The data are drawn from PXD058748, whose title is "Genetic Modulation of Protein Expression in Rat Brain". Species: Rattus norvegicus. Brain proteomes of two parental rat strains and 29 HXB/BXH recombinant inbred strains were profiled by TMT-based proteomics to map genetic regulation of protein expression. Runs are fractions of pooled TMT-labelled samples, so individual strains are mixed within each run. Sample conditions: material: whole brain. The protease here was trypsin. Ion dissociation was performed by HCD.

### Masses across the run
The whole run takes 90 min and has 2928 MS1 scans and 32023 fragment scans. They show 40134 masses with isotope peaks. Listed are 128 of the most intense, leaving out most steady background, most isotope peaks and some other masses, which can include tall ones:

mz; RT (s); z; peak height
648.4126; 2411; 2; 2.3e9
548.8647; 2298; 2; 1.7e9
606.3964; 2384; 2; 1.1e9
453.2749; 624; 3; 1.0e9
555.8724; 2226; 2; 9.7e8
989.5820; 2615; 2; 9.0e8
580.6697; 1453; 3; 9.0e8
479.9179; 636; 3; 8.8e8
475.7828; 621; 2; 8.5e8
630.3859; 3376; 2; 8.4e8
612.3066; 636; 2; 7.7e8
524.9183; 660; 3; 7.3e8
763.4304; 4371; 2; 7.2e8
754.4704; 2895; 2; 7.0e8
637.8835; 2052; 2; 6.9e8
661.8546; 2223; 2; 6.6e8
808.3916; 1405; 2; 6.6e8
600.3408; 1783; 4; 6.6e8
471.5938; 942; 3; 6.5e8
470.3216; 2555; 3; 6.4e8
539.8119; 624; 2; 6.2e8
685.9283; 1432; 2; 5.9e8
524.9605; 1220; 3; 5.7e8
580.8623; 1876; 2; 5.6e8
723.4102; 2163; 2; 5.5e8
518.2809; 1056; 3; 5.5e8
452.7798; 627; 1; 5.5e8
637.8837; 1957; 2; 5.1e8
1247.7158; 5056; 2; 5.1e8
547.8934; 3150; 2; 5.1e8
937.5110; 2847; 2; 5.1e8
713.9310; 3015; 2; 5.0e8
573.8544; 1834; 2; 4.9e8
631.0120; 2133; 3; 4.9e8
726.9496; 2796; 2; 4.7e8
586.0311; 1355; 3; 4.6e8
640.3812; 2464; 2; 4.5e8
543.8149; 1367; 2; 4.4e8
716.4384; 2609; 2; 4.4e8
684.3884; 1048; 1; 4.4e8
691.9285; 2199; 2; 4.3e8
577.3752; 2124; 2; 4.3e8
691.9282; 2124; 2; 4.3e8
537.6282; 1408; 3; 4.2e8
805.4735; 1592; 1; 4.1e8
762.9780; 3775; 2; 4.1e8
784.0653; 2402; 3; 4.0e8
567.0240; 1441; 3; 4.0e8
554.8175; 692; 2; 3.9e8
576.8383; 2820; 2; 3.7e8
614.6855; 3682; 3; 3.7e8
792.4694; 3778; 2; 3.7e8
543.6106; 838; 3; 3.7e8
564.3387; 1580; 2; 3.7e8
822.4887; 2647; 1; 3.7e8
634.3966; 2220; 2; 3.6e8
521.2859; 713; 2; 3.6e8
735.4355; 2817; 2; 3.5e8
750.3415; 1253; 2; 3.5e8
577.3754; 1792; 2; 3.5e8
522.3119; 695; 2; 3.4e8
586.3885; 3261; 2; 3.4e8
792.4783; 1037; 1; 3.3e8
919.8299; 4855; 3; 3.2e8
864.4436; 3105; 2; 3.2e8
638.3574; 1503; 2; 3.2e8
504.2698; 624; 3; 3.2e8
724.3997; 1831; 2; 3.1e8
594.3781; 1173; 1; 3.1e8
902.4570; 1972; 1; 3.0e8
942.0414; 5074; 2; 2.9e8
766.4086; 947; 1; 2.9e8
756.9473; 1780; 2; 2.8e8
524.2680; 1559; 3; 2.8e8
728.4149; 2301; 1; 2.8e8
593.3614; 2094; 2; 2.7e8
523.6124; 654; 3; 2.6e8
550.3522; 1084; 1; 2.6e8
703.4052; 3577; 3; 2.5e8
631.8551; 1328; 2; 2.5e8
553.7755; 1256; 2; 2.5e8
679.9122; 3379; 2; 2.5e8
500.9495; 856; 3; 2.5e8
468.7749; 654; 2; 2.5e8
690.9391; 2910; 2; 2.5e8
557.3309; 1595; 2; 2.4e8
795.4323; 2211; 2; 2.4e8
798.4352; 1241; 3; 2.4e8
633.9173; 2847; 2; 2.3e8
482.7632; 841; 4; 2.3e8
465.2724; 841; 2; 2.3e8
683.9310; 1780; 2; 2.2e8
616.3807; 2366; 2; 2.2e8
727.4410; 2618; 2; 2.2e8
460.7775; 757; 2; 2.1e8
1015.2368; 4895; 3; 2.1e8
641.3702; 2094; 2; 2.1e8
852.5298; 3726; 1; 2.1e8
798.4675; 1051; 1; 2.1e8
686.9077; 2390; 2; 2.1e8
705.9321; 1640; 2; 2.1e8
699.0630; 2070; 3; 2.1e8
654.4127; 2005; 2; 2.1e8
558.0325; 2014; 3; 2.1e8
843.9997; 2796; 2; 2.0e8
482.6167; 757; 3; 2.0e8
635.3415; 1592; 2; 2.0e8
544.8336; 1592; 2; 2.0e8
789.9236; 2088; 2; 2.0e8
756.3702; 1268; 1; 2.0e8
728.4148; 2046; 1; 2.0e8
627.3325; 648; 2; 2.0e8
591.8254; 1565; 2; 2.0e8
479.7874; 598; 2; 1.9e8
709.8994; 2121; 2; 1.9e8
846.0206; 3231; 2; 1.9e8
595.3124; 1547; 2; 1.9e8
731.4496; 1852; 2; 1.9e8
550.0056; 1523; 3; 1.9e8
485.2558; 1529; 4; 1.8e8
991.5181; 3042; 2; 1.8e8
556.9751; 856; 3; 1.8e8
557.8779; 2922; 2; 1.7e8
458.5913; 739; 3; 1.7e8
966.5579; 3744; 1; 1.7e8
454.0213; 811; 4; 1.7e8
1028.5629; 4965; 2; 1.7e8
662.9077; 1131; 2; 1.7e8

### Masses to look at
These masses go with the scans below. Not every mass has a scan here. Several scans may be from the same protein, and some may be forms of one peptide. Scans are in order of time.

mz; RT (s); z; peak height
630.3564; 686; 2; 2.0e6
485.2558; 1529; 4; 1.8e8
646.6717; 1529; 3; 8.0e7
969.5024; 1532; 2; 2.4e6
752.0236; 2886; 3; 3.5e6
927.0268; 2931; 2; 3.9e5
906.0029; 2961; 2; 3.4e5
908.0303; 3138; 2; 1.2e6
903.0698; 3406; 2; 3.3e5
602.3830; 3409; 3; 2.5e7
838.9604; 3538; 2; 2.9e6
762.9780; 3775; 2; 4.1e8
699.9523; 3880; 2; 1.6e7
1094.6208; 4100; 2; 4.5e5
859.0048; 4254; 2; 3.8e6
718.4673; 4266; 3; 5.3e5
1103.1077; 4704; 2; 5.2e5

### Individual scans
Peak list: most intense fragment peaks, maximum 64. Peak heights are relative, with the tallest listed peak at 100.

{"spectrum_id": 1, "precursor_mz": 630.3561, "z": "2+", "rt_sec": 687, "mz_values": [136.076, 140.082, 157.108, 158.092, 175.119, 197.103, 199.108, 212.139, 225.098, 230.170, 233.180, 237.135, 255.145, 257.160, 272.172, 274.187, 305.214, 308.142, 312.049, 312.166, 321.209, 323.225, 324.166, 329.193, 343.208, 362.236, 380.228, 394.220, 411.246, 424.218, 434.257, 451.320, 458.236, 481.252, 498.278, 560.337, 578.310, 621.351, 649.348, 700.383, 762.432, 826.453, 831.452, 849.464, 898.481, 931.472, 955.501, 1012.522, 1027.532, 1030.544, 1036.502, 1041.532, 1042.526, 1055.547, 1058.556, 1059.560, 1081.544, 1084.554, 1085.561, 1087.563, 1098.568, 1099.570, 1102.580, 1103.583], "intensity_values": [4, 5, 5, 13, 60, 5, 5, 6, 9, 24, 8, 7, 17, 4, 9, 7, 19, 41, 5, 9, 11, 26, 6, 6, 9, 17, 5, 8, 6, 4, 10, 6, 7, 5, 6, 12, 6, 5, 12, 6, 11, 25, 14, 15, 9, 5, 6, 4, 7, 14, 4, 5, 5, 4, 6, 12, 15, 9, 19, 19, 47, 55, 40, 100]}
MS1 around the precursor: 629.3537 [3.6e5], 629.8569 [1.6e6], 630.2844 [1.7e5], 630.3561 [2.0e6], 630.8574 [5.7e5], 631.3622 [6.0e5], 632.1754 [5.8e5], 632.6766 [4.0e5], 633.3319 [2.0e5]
Marked peaks: 157.108 is y(1)-H2O | 158.092 is y(1)-NH3 | 175.119 is y(1) | 257.160 is y(2)-NH3 | 274.187 is y(2) | 305.214 is cleaved tag | 324.166 is internal SHV | 394.220 is y(3)-NH3 | 411.246 is y(3) | 434.257 is b(1) | 481.252 is y(4)-NH3 | 498.278 is y(4) | 578.310 is b(3) | 621.351 is precursor-H2O^2 | 649.348 is b(4) | 762.432 is b(5) | 826.453 is y(8) | 831.452 is b(6)-H2O | 849.464 is b(6)
Putative peptide: [TMTpro]-EGSALSHVR
Estimated confidence: near certain, 99%

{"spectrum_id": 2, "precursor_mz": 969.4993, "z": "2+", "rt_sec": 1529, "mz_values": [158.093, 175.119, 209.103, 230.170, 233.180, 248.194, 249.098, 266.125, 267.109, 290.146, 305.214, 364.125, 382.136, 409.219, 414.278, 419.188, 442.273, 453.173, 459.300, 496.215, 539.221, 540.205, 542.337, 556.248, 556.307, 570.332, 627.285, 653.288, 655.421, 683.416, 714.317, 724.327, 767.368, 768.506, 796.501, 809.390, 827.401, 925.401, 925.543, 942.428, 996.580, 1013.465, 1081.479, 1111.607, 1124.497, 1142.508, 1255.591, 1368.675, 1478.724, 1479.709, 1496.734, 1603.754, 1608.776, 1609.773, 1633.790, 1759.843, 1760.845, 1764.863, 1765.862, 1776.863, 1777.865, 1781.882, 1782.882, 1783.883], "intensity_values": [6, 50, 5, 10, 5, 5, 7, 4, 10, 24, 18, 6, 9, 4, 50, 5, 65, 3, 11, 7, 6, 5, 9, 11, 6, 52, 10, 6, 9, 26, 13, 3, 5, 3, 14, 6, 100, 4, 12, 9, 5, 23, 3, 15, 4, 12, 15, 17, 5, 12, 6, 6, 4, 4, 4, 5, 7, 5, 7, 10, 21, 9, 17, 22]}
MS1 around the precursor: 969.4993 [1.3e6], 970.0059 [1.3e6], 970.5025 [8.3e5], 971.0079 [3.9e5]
Marked peaks: 158.093 is y(1)-NH3 | 175.119 is y(1) | 209.103 is internal AH | 249.098 is internal HE-H2O | 267.109 is internal HE | 290.146 is y(2) | 305.214 is cleaved tag | 364.125 is internal HED-H2O | 382.136 is internal HED | 409.219 is internal ISAH | 414.278 is a(1) | 419.188 is y(3) | 442.273 is b(1) | 453.173 is internal AHED | 539.221 is y(4)-NH3 | 542.337 is a(2) | 556.248 is y(4) | 556.307 is b(7)^2 | 570.332 is b(2) | 627.285 is y(5) | 655.421 is a(3) | 683.416 is b(3) | 714.317 is y(6) | 768.506 is a(4) | 796.501 is b(4) | 809.390 is y(7)-H2O | 827.401 is y(7) | 925.401 is y(8)-NH3 | 925.543 is b(5) | 942.428 is y(8) | 996.580 is b(6) | 1013.465 is y(9) | 1111.607 is b(7) | 1124.497 is y(10)-H2O | 1142.508 is y(10) | 1255.591 is y(11) | 1368.675 is y(12) | 1478.724 is y(13)-H2O | 1479.709 is y(13)-NH3 | 1496.734 is y(13)
Putative peptide: [TMTpro]-HQLLEADISAHEDR
Estimated confidence: near certain, 99%

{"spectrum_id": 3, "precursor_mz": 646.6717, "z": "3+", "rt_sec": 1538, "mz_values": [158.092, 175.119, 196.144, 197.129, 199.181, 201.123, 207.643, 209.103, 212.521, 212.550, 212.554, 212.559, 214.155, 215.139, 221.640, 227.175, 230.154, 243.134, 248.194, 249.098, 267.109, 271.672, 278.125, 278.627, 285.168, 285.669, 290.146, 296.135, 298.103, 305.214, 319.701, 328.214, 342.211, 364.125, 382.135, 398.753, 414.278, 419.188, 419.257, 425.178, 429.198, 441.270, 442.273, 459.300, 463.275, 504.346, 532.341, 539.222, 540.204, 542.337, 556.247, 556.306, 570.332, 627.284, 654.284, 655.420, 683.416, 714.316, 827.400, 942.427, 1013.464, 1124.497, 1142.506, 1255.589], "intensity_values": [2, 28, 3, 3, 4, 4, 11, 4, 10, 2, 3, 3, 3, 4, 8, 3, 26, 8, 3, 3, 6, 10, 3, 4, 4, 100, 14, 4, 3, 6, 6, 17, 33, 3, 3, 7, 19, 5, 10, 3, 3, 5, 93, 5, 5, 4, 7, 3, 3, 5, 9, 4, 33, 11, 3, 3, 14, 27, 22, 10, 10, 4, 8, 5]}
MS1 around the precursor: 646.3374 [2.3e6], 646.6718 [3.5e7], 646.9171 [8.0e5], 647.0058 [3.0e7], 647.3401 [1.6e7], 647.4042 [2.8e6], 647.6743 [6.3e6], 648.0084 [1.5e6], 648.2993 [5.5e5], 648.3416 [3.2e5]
Same neutral mass as scan 2, in a different charge state and at about the same time. Shared peaks include that scan's y(4), y(5), y(6), y(7), y(8), y(9), y(10) and y(11).
Marked peaks: 158.092 is y(1)-NH3 | 175.119 is y(1) | 199.181 is internal LL-CO | 201.123 is internal IS | 209.103 is internal AH | 215.139 is internal LE-CO | 221.640 is b(1)^2 | 227.175 is internal LL | 243.134 is internal LE | 249.098 is internal HE-H2O | 267.109 is internal HE | 278.125 is internal SAH-H2O | 278.627 is y(4)^2 | 285.669 is b(2)^2 | 290.146 is y(2) | 296.135 is internal SAH | 305.214 is cleaved tag | 342.211 is b(3)^2 | 364.125 is internal HED-H2O | 382.135 is internal HED | 398.753 is b(4)^2 | 414.278 is a(1) | 419.188 is y(3) | 425.178 is internal SAHE | 429.198 is internal LEAD | 442.273 is b(1) | 463.275 is b(5)^2 | 539.222 is y(4)-NH3 | 542.337 is a(2) | 556.247 is y(4) | 556.306 is b(7)^2 | 570.332 is b(2) | 627.284 is y(5) | 655.420 is a(3) | 683.416 is b(3) | 714.316 is y(6) | 827.400 is y(7) | 942.427 is y(8) | 1013.464 is y(9) | 1124.497 is y(10)-H2O | 1142.506 is y(10) | 1255.589 is y(11)
Putative peptide: [TMTpro]-HQLLEADISAHEDR
Estimated confidence: near certain, 99%

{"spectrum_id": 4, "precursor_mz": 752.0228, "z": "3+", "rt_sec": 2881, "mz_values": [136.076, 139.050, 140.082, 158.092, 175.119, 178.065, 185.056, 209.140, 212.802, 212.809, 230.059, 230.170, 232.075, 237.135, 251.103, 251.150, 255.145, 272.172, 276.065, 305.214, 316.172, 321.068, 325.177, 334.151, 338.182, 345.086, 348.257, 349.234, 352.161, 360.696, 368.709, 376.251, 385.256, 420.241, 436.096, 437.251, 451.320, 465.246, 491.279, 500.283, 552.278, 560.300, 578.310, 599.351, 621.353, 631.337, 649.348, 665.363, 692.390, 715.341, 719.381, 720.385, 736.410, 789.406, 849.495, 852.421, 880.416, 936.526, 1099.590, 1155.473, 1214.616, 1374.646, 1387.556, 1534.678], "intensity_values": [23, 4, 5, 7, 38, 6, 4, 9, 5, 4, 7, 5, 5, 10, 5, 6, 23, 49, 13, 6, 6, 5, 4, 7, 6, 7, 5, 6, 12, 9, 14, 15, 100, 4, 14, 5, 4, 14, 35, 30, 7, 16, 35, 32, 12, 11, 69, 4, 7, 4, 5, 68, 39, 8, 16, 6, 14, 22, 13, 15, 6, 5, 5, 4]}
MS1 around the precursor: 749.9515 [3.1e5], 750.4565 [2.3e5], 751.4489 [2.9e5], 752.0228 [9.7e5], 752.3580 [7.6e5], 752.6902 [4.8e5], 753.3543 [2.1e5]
Marked peaks: 136.076 is immonium Y | 158.092 is y(1)-NH3 | 175.119 is y(1) | 209.140 is internal HV-CO | 232.075 is internal AC[Carbamidomethyl] | 237.135 is internal HV | 251.103 is internal YS | 251.150 is internal LH | 255.145 is y(2)-NH3 | 272.172 is y(2) | 276.065 is internal C[Carbamidomethyl]D | 305.214 is cleaved tag | 321.068 is internal C[Carbamidomethyl]C[Carbamidomethyl] | 338.182 is internal SLH | 348.257 is a(1) | 352.161 is internal HVD | 368.709 is y(6)^2 | 376.251 is b(1) | 385.256 is y(3) | 436.096 is internal C[Carbamidomethyl]C[Carbamidomethyl]D | 437.251 is internal SLHV | 465.246 is internal LHVD | 491.279 is b(2) | 500.283 is y(4) | 560.300 is b(3)-H2O | 578.310 is b(3) | 599.351 is y(5) | 621.353 is a(4) | 631.337 is b(4)-H2O | 649.348 is b(4) | 692.390 is a(5) | 719.381 is y(6)-NH3 | 720.385 is b(5) | 736.410 is y(6) | 849.495 is y(7) | 852.421 is a(6) | 880.416 is b(6) | 936.526 is y(8) | 1099.590 is y(9) | 1155.473 is b(8) | 1214.616 is y(10) | 1374.646 is y(11) | 1387.556 is b(10)-H2O | 1534.678 is y(12)
Putative peptide: [TMTpro]-ADSAAC[Carbamidomethyl]C[Carbamidomethyl]DYSLHVDIPR
Estimated confidence: near certain, 99%

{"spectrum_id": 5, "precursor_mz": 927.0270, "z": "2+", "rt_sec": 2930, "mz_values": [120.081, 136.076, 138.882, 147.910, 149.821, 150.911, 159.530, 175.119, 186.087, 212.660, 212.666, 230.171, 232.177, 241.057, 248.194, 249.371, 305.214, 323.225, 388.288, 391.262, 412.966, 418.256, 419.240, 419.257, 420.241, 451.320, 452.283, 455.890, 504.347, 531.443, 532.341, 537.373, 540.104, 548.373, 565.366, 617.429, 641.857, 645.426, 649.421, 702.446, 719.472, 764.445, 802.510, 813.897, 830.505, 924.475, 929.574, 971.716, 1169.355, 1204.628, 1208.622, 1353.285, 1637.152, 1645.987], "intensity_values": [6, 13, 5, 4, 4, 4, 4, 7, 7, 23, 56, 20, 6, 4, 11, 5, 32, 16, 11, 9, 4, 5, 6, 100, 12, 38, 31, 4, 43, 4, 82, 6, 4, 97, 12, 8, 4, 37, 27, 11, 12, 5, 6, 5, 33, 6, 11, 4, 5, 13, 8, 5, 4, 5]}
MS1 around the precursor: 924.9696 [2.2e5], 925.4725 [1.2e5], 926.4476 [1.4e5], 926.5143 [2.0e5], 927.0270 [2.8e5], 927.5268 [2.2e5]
Marked peaks: 186.087 is internal GQ | 305.214 is cleaved tag | 391.262 is a(1) | 419.257 is b(1) | 451.320 is y(1) | 504.347 is a(2) | 532.341 is b(2) | 548.373 is y(2) | 617.429 is a(3) | 645.426 is b(3) | 649.421 is y(3) | 702.446 is b(4) | 764.445 is y(4) | 802.510 is a(5) | 830.505 is b(5) | 924.475 is y(5) | 929.574 is b(6) | 1204.628 is b(8) | 1208.622 is y(8)
Putative peptide: [TMTpro]-NIIGQVC[Carbamidomethyl]DTPK[TMTpro]
Estimated confidence: near certain, 99%

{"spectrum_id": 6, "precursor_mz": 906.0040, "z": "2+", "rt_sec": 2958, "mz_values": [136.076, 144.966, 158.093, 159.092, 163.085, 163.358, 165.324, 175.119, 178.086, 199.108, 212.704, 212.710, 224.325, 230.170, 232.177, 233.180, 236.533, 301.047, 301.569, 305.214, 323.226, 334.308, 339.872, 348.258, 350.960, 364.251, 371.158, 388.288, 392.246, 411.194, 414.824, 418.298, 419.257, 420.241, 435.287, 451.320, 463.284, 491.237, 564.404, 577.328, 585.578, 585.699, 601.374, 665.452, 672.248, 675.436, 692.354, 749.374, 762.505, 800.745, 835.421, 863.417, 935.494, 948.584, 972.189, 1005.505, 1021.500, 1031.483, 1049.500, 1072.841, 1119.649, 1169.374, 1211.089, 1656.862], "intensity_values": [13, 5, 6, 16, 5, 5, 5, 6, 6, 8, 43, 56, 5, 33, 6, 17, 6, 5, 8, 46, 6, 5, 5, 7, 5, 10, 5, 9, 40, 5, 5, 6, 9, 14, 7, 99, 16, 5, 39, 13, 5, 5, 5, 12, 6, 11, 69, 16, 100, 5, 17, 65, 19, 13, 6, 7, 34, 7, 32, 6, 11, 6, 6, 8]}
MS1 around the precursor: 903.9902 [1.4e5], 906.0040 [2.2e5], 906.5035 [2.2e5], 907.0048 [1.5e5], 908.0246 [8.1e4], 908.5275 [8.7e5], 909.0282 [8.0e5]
Marked peaks: 159.092 is immonium W | 199.108 is internal PT | 305.214 is cleaved tag | 364.251 is a(1) | 392.246 is b(1) | 435.287 is a(2) | 451.320 is y(1) | 463.284 is b(2) | 564.404 is y(2) | 577.328 is b(3) | 665.452 is y(3) | 692.354 is b(4) | 749.374 is b(5) | 762.505 is y(4) | 835.421 is a(6) | 863.417 is b(6) | 948.584 is y(5) | 1021.500 is a(7) | 1031.483 is b(7)-H2O | 1049.500 is b(7) | 1119.649 is y(7)
Putative peptide: [TMTpro]-SANDGNWPTLK[TMTpro]
Estimated confidence: near certain, 99%

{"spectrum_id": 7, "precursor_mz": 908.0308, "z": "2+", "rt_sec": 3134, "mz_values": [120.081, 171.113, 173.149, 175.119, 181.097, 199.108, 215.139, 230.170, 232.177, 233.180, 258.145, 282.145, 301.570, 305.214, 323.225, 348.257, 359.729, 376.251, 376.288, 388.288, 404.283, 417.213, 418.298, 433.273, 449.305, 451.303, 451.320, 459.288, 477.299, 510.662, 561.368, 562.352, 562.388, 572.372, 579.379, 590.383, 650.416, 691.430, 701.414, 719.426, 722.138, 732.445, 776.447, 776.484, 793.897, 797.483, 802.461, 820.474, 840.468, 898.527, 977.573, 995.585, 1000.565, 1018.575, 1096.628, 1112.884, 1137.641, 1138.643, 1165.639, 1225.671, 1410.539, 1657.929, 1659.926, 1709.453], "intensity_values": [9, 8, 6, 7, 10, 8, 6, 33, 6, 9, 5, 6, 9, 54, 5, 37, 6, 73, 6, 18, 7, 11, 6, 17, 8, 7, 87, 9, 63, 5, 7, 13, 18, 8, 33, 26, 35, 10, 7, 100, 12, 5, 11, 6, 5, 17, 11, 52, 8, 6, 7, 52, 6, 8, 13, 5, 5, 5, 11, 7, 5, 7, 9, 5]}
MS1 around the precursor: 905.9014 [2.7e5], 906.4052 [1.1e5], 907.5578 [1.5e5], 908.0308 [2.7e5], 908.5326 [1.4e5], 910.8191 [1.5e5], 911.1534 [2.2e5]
Marked peaks: 120.081 is immonium F | 171.113 is internal TP-CO | 181.097 is internal TP-H2O | 199.108 is internal TP | 215.139 is internal TL | 305.214 is cleaved tag | 348.257 is a(1) | 376.251 is b(1) | 417.213 is internal PTFA | 449.305 is a(2) | 451.320 is y(1) | 459.288 is b(2)-H2O | 477.299 is b(2) | 561.368 is y(2)-H2O | 562.352 is y(2)-NH3 | 562.388 is a(3) | 572.372 is b(3)-H2O | 579.379 is y(2) | 590.383 is b(3) | 650.416 is y(3) | 691.430 is a(4) | 701.414 is b(4)-H2O | 719.426 is b(4) | 797.483 is y(4) | 802.461 is b(5)-H2O | 820.474 is b(5) | 898.527 is y(5) | 977.573 is y(6)-H2O | 995.585 is y(6) | 1000.565 is b(7)-H2O | 1018.575 is b(7) | 1096.628 is y(7) | 1137.641 is a(8) | 1138.643 is a(8)+i | 1165.639 is b(8) | 1225.671 is y(8)
Putative peptide: [TMTpro]-ATLETPTFAQK[TMTpro]
Estimated confidence: near certain, 99%

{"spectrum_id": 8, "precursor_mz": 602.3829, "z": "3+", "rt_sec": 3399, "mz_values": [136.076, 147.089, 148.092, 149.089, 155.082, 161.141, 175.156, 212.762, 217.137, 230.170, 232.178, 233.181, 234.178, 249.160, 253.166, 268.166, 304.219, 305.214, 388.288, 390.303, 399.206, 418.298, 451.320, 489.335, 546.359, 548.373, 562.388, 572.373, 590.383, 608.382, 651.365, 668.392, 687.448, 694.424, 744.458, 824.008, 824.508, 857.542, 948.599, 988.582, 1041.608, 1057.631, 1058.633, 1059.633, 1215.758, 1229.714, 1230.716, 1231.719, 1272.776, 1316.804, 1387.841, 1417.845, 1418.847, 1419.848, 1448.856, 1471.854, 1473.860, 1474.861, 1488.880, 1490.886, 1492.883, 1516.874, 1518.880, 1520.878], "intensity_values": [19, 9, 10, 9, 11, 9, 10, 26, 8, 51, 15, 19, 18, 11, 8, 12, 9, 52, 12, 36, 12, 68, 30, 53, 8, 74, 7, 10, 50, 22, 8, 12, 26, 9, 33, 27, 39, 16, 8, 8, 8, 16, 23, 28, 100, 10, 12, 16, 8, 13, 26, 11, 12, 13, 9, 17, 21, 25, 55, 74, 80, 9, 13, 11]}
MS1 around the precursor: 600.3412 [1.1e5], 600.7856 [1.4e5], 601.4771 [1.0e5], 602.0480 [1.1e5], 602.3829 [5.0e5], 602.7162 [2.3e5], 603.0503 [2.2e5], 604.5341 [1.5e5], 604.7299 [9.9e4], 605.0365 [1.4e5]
Marked peaks: 268.166 is internal PGL | 305.214 is cleaved tag | 390.303 is a(1) | 399.206 is internal PGLM | 418.298 is b(1) | 451.320 is y(1) | 489.335 is b(2) | 548.373 is y(2) | 562.388 is a(3) | 572.373 is b(3)-H2O | 590.383 is b(3) | 608.382 is y(8)^2 | 668.392 is internal PGLMIR | 694.424 is y(10)^2 | 744.458 is b(5) | 857.542 is b(6) | 948.599 is y(5) | 988.582 is b(7) | 1215.758 is y(8) | 1316.804 is y(9) | 1387.841 is y(10)
Putative peptide: [TMTpro]-LATPGLMIRPK[TMTpro]
Estimated confidence: near certain, 99%

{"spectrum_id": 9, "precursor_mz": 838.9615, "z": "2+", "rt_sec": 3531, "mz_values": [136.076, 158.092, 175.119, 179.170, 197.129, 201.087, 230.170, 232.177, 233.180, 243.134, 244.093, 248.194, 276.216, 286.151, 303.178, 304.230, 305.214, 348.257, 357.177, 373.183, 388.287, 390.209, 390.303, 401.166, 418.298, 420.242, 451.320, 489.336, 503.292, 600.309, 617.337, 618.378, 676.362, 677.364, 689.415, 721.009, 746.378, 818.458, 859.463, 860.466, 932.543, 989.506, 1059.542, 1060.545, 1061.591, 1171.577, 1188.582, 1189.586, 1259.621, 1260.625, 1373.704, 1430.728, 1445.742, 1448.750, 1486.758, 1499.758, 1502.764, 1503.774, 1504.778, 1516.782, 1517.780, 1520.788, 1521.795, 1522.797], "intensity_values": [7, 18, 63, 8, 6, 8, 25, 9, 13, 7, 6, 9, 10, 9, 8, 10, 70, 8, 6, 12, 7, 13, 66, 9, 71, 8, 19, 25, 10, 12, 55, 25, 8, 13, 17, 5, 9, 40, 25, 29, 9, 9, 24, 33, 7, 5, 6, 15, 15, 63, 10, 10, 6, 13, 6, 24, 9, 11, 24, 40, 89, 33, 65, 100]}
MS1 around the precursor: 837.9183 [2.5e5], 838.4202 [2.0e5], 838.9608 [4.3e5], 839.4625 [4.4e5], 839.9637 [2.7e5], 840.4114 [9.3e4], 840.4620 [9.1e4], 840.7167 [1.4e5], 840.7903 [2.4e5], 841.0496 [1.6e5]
Marked peaks: 158.092 is y(1)-NH3 | 175.119 is y(1) | 286.151 is y(3)-NH3 | 303.178 is y(3) | 305.214 is cleaved tag | 357.177 is internal IEN | 373.183 is y(4)-NH3 | 390.209 is y(4) | 390.303 is a(1) | 401.166 is internal AEAE | 418.298 is b(1) | 489.336 is b(2) | 503.292 is y(5) | 600.309 is y(6)-NH3 | 617.337 is y(6) | 618.378 is b(3) | 689.415 is b(4) | 746.378 is y(7) | 818.458 is b(5) | 859.463 is y(8) | 1059.542 is y(10) | 1188.582 is y(11) | 1259.621 is y(12)
Putative peptide: [TMTpro]-IAEAEIENLSGAR
Estimated confidence: near certain, 99%

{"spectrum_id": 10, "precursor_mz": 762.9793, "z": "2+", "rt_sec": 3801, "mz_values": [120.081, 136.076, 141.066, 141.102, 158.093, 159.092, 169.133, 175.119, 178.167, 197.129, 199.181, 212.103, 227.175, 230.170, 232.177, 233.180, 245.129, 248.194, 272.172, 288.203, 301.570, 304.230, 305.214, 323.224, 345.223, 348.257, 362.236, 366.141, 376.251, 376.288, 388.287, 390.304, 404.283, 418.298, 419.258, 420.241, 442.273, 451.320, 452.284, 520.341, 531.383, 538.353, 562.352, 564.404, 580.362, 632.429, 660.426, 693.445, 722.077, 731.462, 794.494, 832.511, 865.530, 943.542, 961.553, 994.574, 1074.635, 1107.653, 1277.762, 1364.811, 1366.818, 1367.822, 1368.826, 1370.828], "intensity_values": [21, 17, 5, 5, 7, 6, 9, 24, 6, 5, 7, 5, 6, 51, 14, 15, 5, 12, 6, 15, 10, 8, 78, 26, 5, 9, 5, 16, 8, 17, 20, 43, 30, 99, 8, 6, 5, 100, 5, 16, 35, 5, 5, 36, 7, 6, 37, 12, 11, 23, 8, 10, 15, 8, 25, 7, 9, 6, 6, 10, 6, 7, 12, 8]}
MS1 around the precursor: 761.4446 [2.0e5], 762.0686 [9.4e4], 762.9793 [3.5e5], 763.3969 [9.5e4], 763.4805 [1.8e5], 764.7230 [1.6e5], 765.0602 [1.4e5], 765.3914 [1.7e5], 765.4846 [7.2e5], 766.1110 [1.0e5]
Marked peaks: 305.214 is cleaved tag | 390.304 is a(1) | 418.298 is b(1) | 451.320 is y(1) | 531.383 is b(2) | 564.404 is y(2) | 632.429 is a(3) | 660.426 is b(3) | 693.445 is y(3) | 731.462 is b(4) | 794.494 is y(4) | 832.511 is b(5) | 865.530 is y(5) | 943.542 is b(6)-H2O | 961.553 is b(6) | 994.574 is y(6) | 1074.635 is b(7) | 1107.653 is y(7)
Putative peptide: [TMTpro]-LLEATELK[TMTpro]
Estimated confidence: near certain, 99%

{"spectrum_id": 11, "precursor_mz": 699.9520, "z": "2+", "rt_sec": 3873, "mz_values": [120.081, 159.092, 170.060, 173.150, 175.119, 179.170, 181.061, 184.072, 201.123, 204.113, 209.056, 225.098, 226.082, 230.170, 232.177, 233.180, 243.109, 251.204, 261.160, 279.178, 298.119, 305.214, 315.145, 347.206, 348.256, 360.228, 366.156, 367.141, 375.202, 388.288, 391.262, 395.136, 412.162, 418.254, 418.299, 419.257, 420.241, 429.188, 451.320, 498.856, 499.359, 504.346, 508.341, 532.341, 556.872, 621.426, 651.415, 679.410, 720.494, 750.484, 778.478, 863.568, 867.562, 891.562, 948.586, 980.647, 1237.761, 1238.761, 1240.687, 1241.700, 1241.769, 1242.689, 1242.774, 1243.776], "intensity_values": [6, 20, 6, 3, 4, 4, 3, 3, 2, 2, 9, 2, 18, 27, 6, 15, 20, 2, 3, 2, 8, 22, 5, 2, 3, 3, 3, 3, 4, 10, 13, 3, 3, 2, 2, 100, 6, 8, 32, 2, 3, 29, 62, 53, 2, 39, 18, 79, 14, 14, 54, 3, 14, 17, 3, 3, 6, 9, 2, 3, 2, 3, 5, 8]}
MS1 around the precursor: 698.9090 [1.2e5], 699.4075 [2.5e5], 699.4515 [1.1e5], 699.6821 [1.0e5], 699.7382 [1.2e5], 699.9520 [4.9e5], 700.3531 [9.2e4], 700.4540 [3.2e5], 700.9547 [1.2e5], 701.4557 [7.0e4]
Marked peaks: 120.081 is immonium F | 261.160 is internal IF | 305.214 is cleaved tag | 360.228 is internal IFV | 391.262 is a(1) | 419.257 is b(1) | 451.320 is y(1) | 504.346 is a(2) | 508.341 is y(2) | 532.341 is b(2) | 621.426 is y(3) | 651.415 is a(3) | 679.410 is b(3) | 720.494 is y(4) | 750.484 is a(4) | 778.478 is b(4) | 863.568 is a(5) | 867.562 is y(5) | 891.562 is b(5) | 948.586 is b(6) | 980.647 is y(6)
Putative peptide: [TMTpro]-NIFVLGK[TMTpro]
Estimated confidence: likely, 70%
Alternatives: [TMTpro]-NIVFLGK[TMTpro] - long shot, 5%

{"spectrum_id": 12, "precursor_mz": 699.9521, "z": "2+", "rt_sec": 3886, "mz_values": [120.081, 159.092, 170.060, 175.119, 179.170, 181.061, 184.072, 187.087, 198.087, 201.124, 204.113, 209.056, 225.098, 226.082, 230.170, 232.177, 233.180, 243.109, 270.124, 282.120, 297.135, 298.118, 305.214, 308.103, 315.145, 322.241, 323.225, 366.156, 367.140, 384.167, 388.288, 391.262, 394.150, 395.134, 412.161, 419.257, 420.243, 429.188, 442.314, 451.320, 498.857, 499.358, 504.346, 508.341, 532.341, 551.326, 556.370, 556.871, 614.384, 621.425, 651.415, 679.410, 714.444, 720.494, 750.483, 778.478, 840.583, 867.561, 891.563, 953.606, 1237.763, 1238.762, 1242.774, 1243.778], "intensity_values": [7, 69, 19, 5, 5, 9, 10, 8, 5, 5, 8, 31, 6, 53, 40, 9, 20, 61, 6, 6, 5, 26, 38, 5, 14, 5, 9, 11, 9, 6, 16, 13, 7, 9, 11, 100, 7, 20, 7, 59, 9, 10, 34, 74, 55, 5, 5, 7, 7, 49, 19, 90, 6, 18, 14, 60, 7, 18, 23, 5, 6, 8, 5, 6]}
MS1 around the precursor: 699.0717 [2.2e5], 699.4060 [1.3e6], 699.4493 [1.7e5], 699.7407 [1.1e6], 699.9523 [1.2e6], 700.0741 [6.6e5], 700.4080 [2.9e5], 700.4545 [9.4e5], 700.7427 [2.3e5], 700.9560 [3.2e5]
Marked peaks: 120.081 is immonium F | 305.214 is cleaved tag | 391.262 is a(1) | 419.257 is b(1) | 451.320 is y(1) | 504.346 is a(2) | 508.341 is y(2) | 532.341 is b(2) | 621.425 is y(3) | 651.415 is a(3) | 679.410 is b(3) | 720.494 is y(4) | 750.483 is a(4) | 778.478 is b(4) | 867.561 is y(5) | 891.563 is b(5)
Putative peptide: [TMTpro]-NIFVLGK[TMTpro]
Estimated confidence: toss-up, 50%
Alternatives: [TMTpro]-NIVFLGK[TMTpro] - long shot, 25%

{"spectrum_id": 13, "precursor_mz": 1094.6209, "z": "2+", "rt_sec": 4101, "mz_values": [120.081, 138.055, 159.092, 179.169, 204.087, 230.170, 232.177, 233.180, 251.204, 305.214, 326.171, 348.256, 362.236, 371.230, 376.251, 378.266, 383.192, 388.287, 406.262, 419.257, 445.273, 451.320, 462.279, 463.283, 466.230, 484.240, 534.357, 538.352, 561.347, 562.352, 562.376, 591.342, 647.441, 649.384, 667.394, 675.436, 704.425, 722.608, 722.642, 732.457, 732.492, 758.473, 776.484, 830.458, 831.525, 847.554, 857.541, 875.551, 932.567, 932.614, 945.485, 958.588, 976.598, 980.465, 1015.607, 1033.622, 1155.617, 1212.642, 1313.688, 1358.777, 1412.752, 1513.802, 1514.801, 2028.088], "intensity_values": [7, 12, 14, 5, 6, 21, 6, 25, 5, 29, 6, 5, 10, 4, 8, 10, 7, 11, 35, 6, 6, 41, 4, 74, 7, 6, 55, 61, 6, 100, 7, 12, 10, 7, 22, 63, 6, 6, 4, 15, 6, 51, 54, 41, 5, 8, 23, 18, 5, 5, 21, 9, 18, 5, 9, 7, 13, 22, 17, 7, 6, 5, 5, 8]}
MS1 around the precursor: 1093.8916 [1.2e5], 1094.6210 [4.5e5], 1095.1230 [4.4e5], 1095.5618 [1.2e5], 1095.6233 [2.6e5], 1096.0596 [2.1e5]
Marked peaks: 305.214 is cleaved tag | 326.171 is internal PLD | 371.230 is internal GVLT | 378.266 is a(1) | 383.192 is internal GPLD | 406.262 is b(1) | 445.273 is b(2)-H2O | 451.320 is y(1) | 463.283 is b(2) | 534.357 is a(3) | 538.352 is y(2) | 562.352 is b(3) | 647.441 is a(4) | 649.384 is y(3)-H2O | 667.394 is y(3) | 675.436 is b(4) | 758.473 is b(5)-H2O | 776.484 is b(5) | 830.458 is y(4) | 847.554 is a(6) | 857.541 is b(6)-H2O | 875.551 is b(6) | 945.485 is y(5) | 958.588 is b(7)-H2O | 976.598 is b(7) | 1015.607 is b(8)-H2O | 1033.622 is b(8) | 1155.617 is y(7) | 1212.642 is y(8) | 1313.688 is y(9) | 1358.777 is b(11) | 1412.752 is y(10) | 1513.802 is y(11) | 1514.801 is y(11)+i
Putative peptide: [TMTpro]-TGVLTVTGPLDYESK[TMTpro]
Estimated confidence: near certain, 99%

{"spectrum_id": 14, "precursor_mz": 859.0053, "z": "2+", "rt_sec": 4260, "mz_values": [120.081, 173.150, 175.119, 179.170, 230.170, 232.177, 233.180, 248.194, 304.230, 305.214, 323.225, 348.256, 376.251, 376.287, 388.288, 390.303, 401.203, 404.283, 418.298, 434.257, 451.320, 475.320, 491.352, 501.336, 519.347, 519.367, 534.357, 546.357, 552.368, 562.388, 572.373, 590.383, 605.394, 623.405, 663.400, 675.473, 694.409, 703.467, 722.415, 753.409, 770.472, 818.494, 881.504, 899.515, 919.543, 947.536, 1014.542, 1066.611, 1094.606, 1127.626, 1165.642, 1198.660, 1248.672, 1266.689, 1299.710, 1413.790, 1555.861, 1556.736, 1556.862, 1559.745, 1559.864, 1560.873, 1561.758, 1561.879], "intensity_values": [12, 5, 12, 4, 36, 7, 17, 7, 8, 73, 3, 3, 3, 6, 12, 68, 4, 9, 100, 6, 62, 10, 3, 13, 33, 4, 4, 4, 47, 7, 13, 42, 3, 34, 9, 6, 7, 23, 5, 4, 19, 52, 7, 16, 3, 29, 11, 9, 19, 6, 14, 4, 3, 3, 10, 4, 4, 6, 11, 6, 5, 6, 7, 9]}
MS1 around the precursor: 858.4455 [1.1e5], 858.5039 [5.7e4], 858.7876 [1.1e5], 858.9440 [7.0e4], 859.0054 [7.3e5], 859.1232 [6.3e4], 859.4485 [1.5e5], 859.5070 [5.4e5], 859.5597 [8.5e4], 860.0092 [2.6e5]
Marked peaks: 120.081 is immonium F | 305.214 is cleaved tag | 390.303 is a(1) | 401.203 is internal TALD | 418.298 is b(1) | 451.320 is y(1) | 491.352 is a(2) | 501.336 is b(2)-H2O | 519.347 is b(2) | 534.357 is y(2)-H2O | 552.368 is y(2) | 562.388 is a(3) | 572.373 is b(3)-H2O | 590.383 is b(3) | 605.394 is y(3)-H2O | 623.405 is y(3) | 675.473 is a(4) | 703.467 is b(4) | 770.472 is y(4) | 818.494 is b(5) | 881.504 is y(5)-H2O | 899.515 is y(5) | 919.543 is a(6) | 947.536 is b(6) | 1014.542 is y(6) | 1066.611 is a(7) | 1094.606 is b(7) | 1127.626 is y(7) | 1165.642 is b(8) | 1198.660 is y(8) | 1248.672 is b(9)-H2O | 1266.689 is b(9) | 1299.710 is y(9)
Putative peptide: [TMTpro]-ITALDEFATK[TMTpro]
Estimated confidence: near certain, 99%

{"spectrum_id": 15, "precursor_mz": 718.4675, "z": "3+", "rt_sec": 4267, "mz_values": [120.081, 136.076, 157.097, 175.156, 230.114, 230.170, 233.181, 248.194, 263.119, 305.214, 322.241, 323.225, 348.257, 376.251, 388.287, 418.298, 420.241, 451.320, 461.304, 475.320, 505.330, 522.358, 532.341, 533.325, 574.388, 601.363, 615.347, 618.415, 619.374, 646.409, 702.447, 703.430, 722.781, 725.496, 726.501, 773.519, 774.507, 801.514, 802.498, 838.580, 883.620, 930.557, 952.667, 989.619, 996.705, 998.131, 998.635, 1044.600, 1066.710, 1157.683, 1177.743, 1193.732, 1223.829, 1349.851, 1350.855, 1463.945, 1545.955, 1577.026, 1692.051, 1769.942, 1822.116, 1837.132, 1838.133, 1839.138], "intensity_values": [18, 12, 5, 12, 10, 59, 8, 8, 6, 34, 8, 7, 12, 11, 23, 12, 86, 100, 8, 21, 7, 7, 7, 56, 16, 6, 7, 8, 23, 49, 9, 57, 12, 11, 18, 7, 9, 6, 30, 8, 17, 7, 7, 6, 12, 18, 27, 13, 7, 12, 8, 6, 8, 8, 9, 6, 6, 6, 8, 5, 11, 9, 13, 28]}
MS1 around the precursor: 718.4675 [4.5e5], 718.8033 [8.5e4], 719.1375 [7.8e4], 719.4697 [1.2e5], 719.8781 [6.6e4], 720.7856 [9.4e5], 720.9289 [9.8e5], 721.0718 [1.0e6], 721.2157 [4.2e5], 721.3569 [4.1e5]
Marked peaks: 157.097 is internal GV | 305.214 is cleaved tag | 420.241 is b(1) | 451.320 is y(1) | 505.330 is a(2) | 533.325 is b(2) | 618.415 is a(3) | 646.409 is b(3) | 703.430 is b(4) | 773.519 is internal NLLK[TMTpro] | 774.507 is a(5) | 802.498 is b(5) | 883.620 is y(2) | 930.557 is b(6) | 996.705 is y(3) | 1044.600 is b(7) | 1157.683 is b(8) | 1223.829 is y(5)
Putative peptide: [TMTpro]-DLIGVQNLLK[TMTpro]K[TMTpro]
Estimated confidence: near certain, 99%

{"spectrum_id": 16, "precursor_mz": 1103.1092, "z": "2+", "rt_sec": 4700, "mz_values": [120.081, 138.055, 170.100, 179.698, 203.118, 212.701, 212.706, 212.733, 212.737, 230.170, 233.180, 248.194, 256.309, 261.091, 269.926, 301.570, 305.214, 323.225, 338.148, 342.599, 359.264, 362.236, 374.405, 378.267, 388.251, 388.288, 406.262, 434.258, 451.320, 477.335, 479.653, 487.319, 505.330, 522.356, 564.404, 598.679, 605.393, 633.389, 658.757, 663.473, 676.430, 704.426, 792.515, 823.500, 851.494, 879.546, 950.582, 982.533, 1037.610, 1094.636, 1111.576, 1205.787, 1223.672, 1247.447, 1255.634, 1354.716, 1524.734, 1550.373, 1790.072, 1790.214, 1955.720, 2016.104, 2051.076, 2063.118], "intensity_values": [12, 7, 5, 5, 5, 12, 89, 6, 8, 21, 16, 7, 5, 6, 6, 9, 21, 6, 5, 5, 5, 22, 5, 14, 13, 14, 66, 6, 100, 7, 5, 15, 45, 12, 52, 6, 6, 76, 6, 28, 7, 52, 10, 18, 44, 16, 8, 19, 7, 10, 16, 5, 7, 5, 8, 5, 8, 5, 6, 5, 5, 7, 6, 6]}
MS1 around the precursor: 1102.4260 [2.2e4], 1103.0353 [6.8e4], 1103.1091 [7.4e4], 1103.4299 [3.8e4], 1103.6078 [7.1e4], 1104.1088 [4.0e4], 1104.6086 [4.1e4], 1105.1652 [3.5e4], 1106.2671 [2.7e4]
Marked peaks: 120.081 is immonium F | 261.091 is internal ME | 305.214 is cleaved tag | 378.267 is a(1) | 406.262 is b(1) | 451.320 is y(1) | 477.335 is a(2) | 487.319 is b(2)-H2O | 505.330 is b(2) | 564.404 is y(2) | 605.393 is a(3) | 633.389 is b(3) | 663.473 is y(3) | 676.430 is a(4) | 704.426 is b(4) | 792.515 is y(4) | 823.500 is a(5) | 851.494 is b(5) | 879.546 is y(5) | 950.582 is y(6) | 982.533 is b(6) | 1037.610 is y(7) | 1094.636 is y(8) | 1111.576 is b(7) | 1223.672 is y(9) | 1255.634 is b(9) | 1354.716 is y(10) | 1524.734 is b(12)-H2O
Putative peptide: [TMTpro]-TVQAFMEGSASEVLK[TMTpro]
Estimated confidence: near certain, 99%

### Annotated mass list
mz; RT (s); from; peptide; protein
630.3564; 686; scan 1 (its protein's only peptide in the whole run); [TMTpro]-EGSALSHVR; Lsm12 (rests on one peptide)
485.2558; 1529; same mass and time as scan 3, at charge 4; [TMTpro]-HQLLEADISAHEDR; Sptan1
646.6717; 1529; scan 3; [TMTpro]-HQLLEADISAHEDR; Sptan1
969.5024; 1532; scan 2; [TMTpro]-HQLLEADISAHEDR; Sptan1
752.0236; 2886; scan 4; [TMTpro]-ADSAAC[Carbamidomethyl]C[Carbamidomethyl]DYSLHVDIPR; Dpysl4
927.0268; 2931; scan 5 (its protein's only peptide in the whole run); [TMTpro]-NIIGQVC[Carbamidomethyl]DTPK[TMTpro]; Map3k4 (rests on one peptide)
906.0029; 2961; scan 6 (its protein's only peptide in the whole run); [TMTpro]-SANDGNWPTLK[TMTpro]; Ppp1r13b (rests on one peptide)
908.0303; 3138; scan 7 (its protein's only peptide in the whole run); [TMTpro]-ATLETPTFAQK[TMTpro]; Garnl3 (rests on one peptide)
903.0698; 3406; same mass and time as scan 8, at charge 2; [TMTpro]-LATPGLMIRPK[TMTpro]; Atp1b2
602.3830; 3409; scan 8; [TMTpro]-LATPGLMIRPK[TMTpro]; Atp1b2
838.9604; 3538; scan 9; [TMTpro]-IAEAEIENLSGAR; Otud6b
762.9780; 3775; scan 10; [TMTpro]-LLEATELK[TMTpro]; Sptan1
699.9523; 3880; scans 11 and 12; [TMTpro]-NIFVLGK[TMTpro] (uncertain); -
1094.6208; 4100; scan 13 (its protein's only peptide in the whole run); [TMTpro]-TGVLTVTGPLDYESK[TMTpro]; Fat2 (rests on one peptide)
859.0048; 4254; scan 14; [TMTpro]-ITALDEFATK[TMTpro]; Sptan1
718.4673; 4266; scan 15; [TMTpro]-DLIGVQNLLK[TMTpro]K[TMTpro]; Sptan1
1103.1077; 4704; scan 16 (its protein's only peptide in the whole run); [TMTpro]-TVQAFMEGSASEVLK[TMTpro]; Spats2 (rests on one peptide)

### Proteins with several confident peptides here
- Scans 2, 3, 10, 14 and 15: 4 peptides of Spectrin alpha chain, non-erythrocytic 1 (Sptan1, P16086). These scans cover residues 523-532, 663-670, 815-825 and 1700-1713 of its 2472 residues.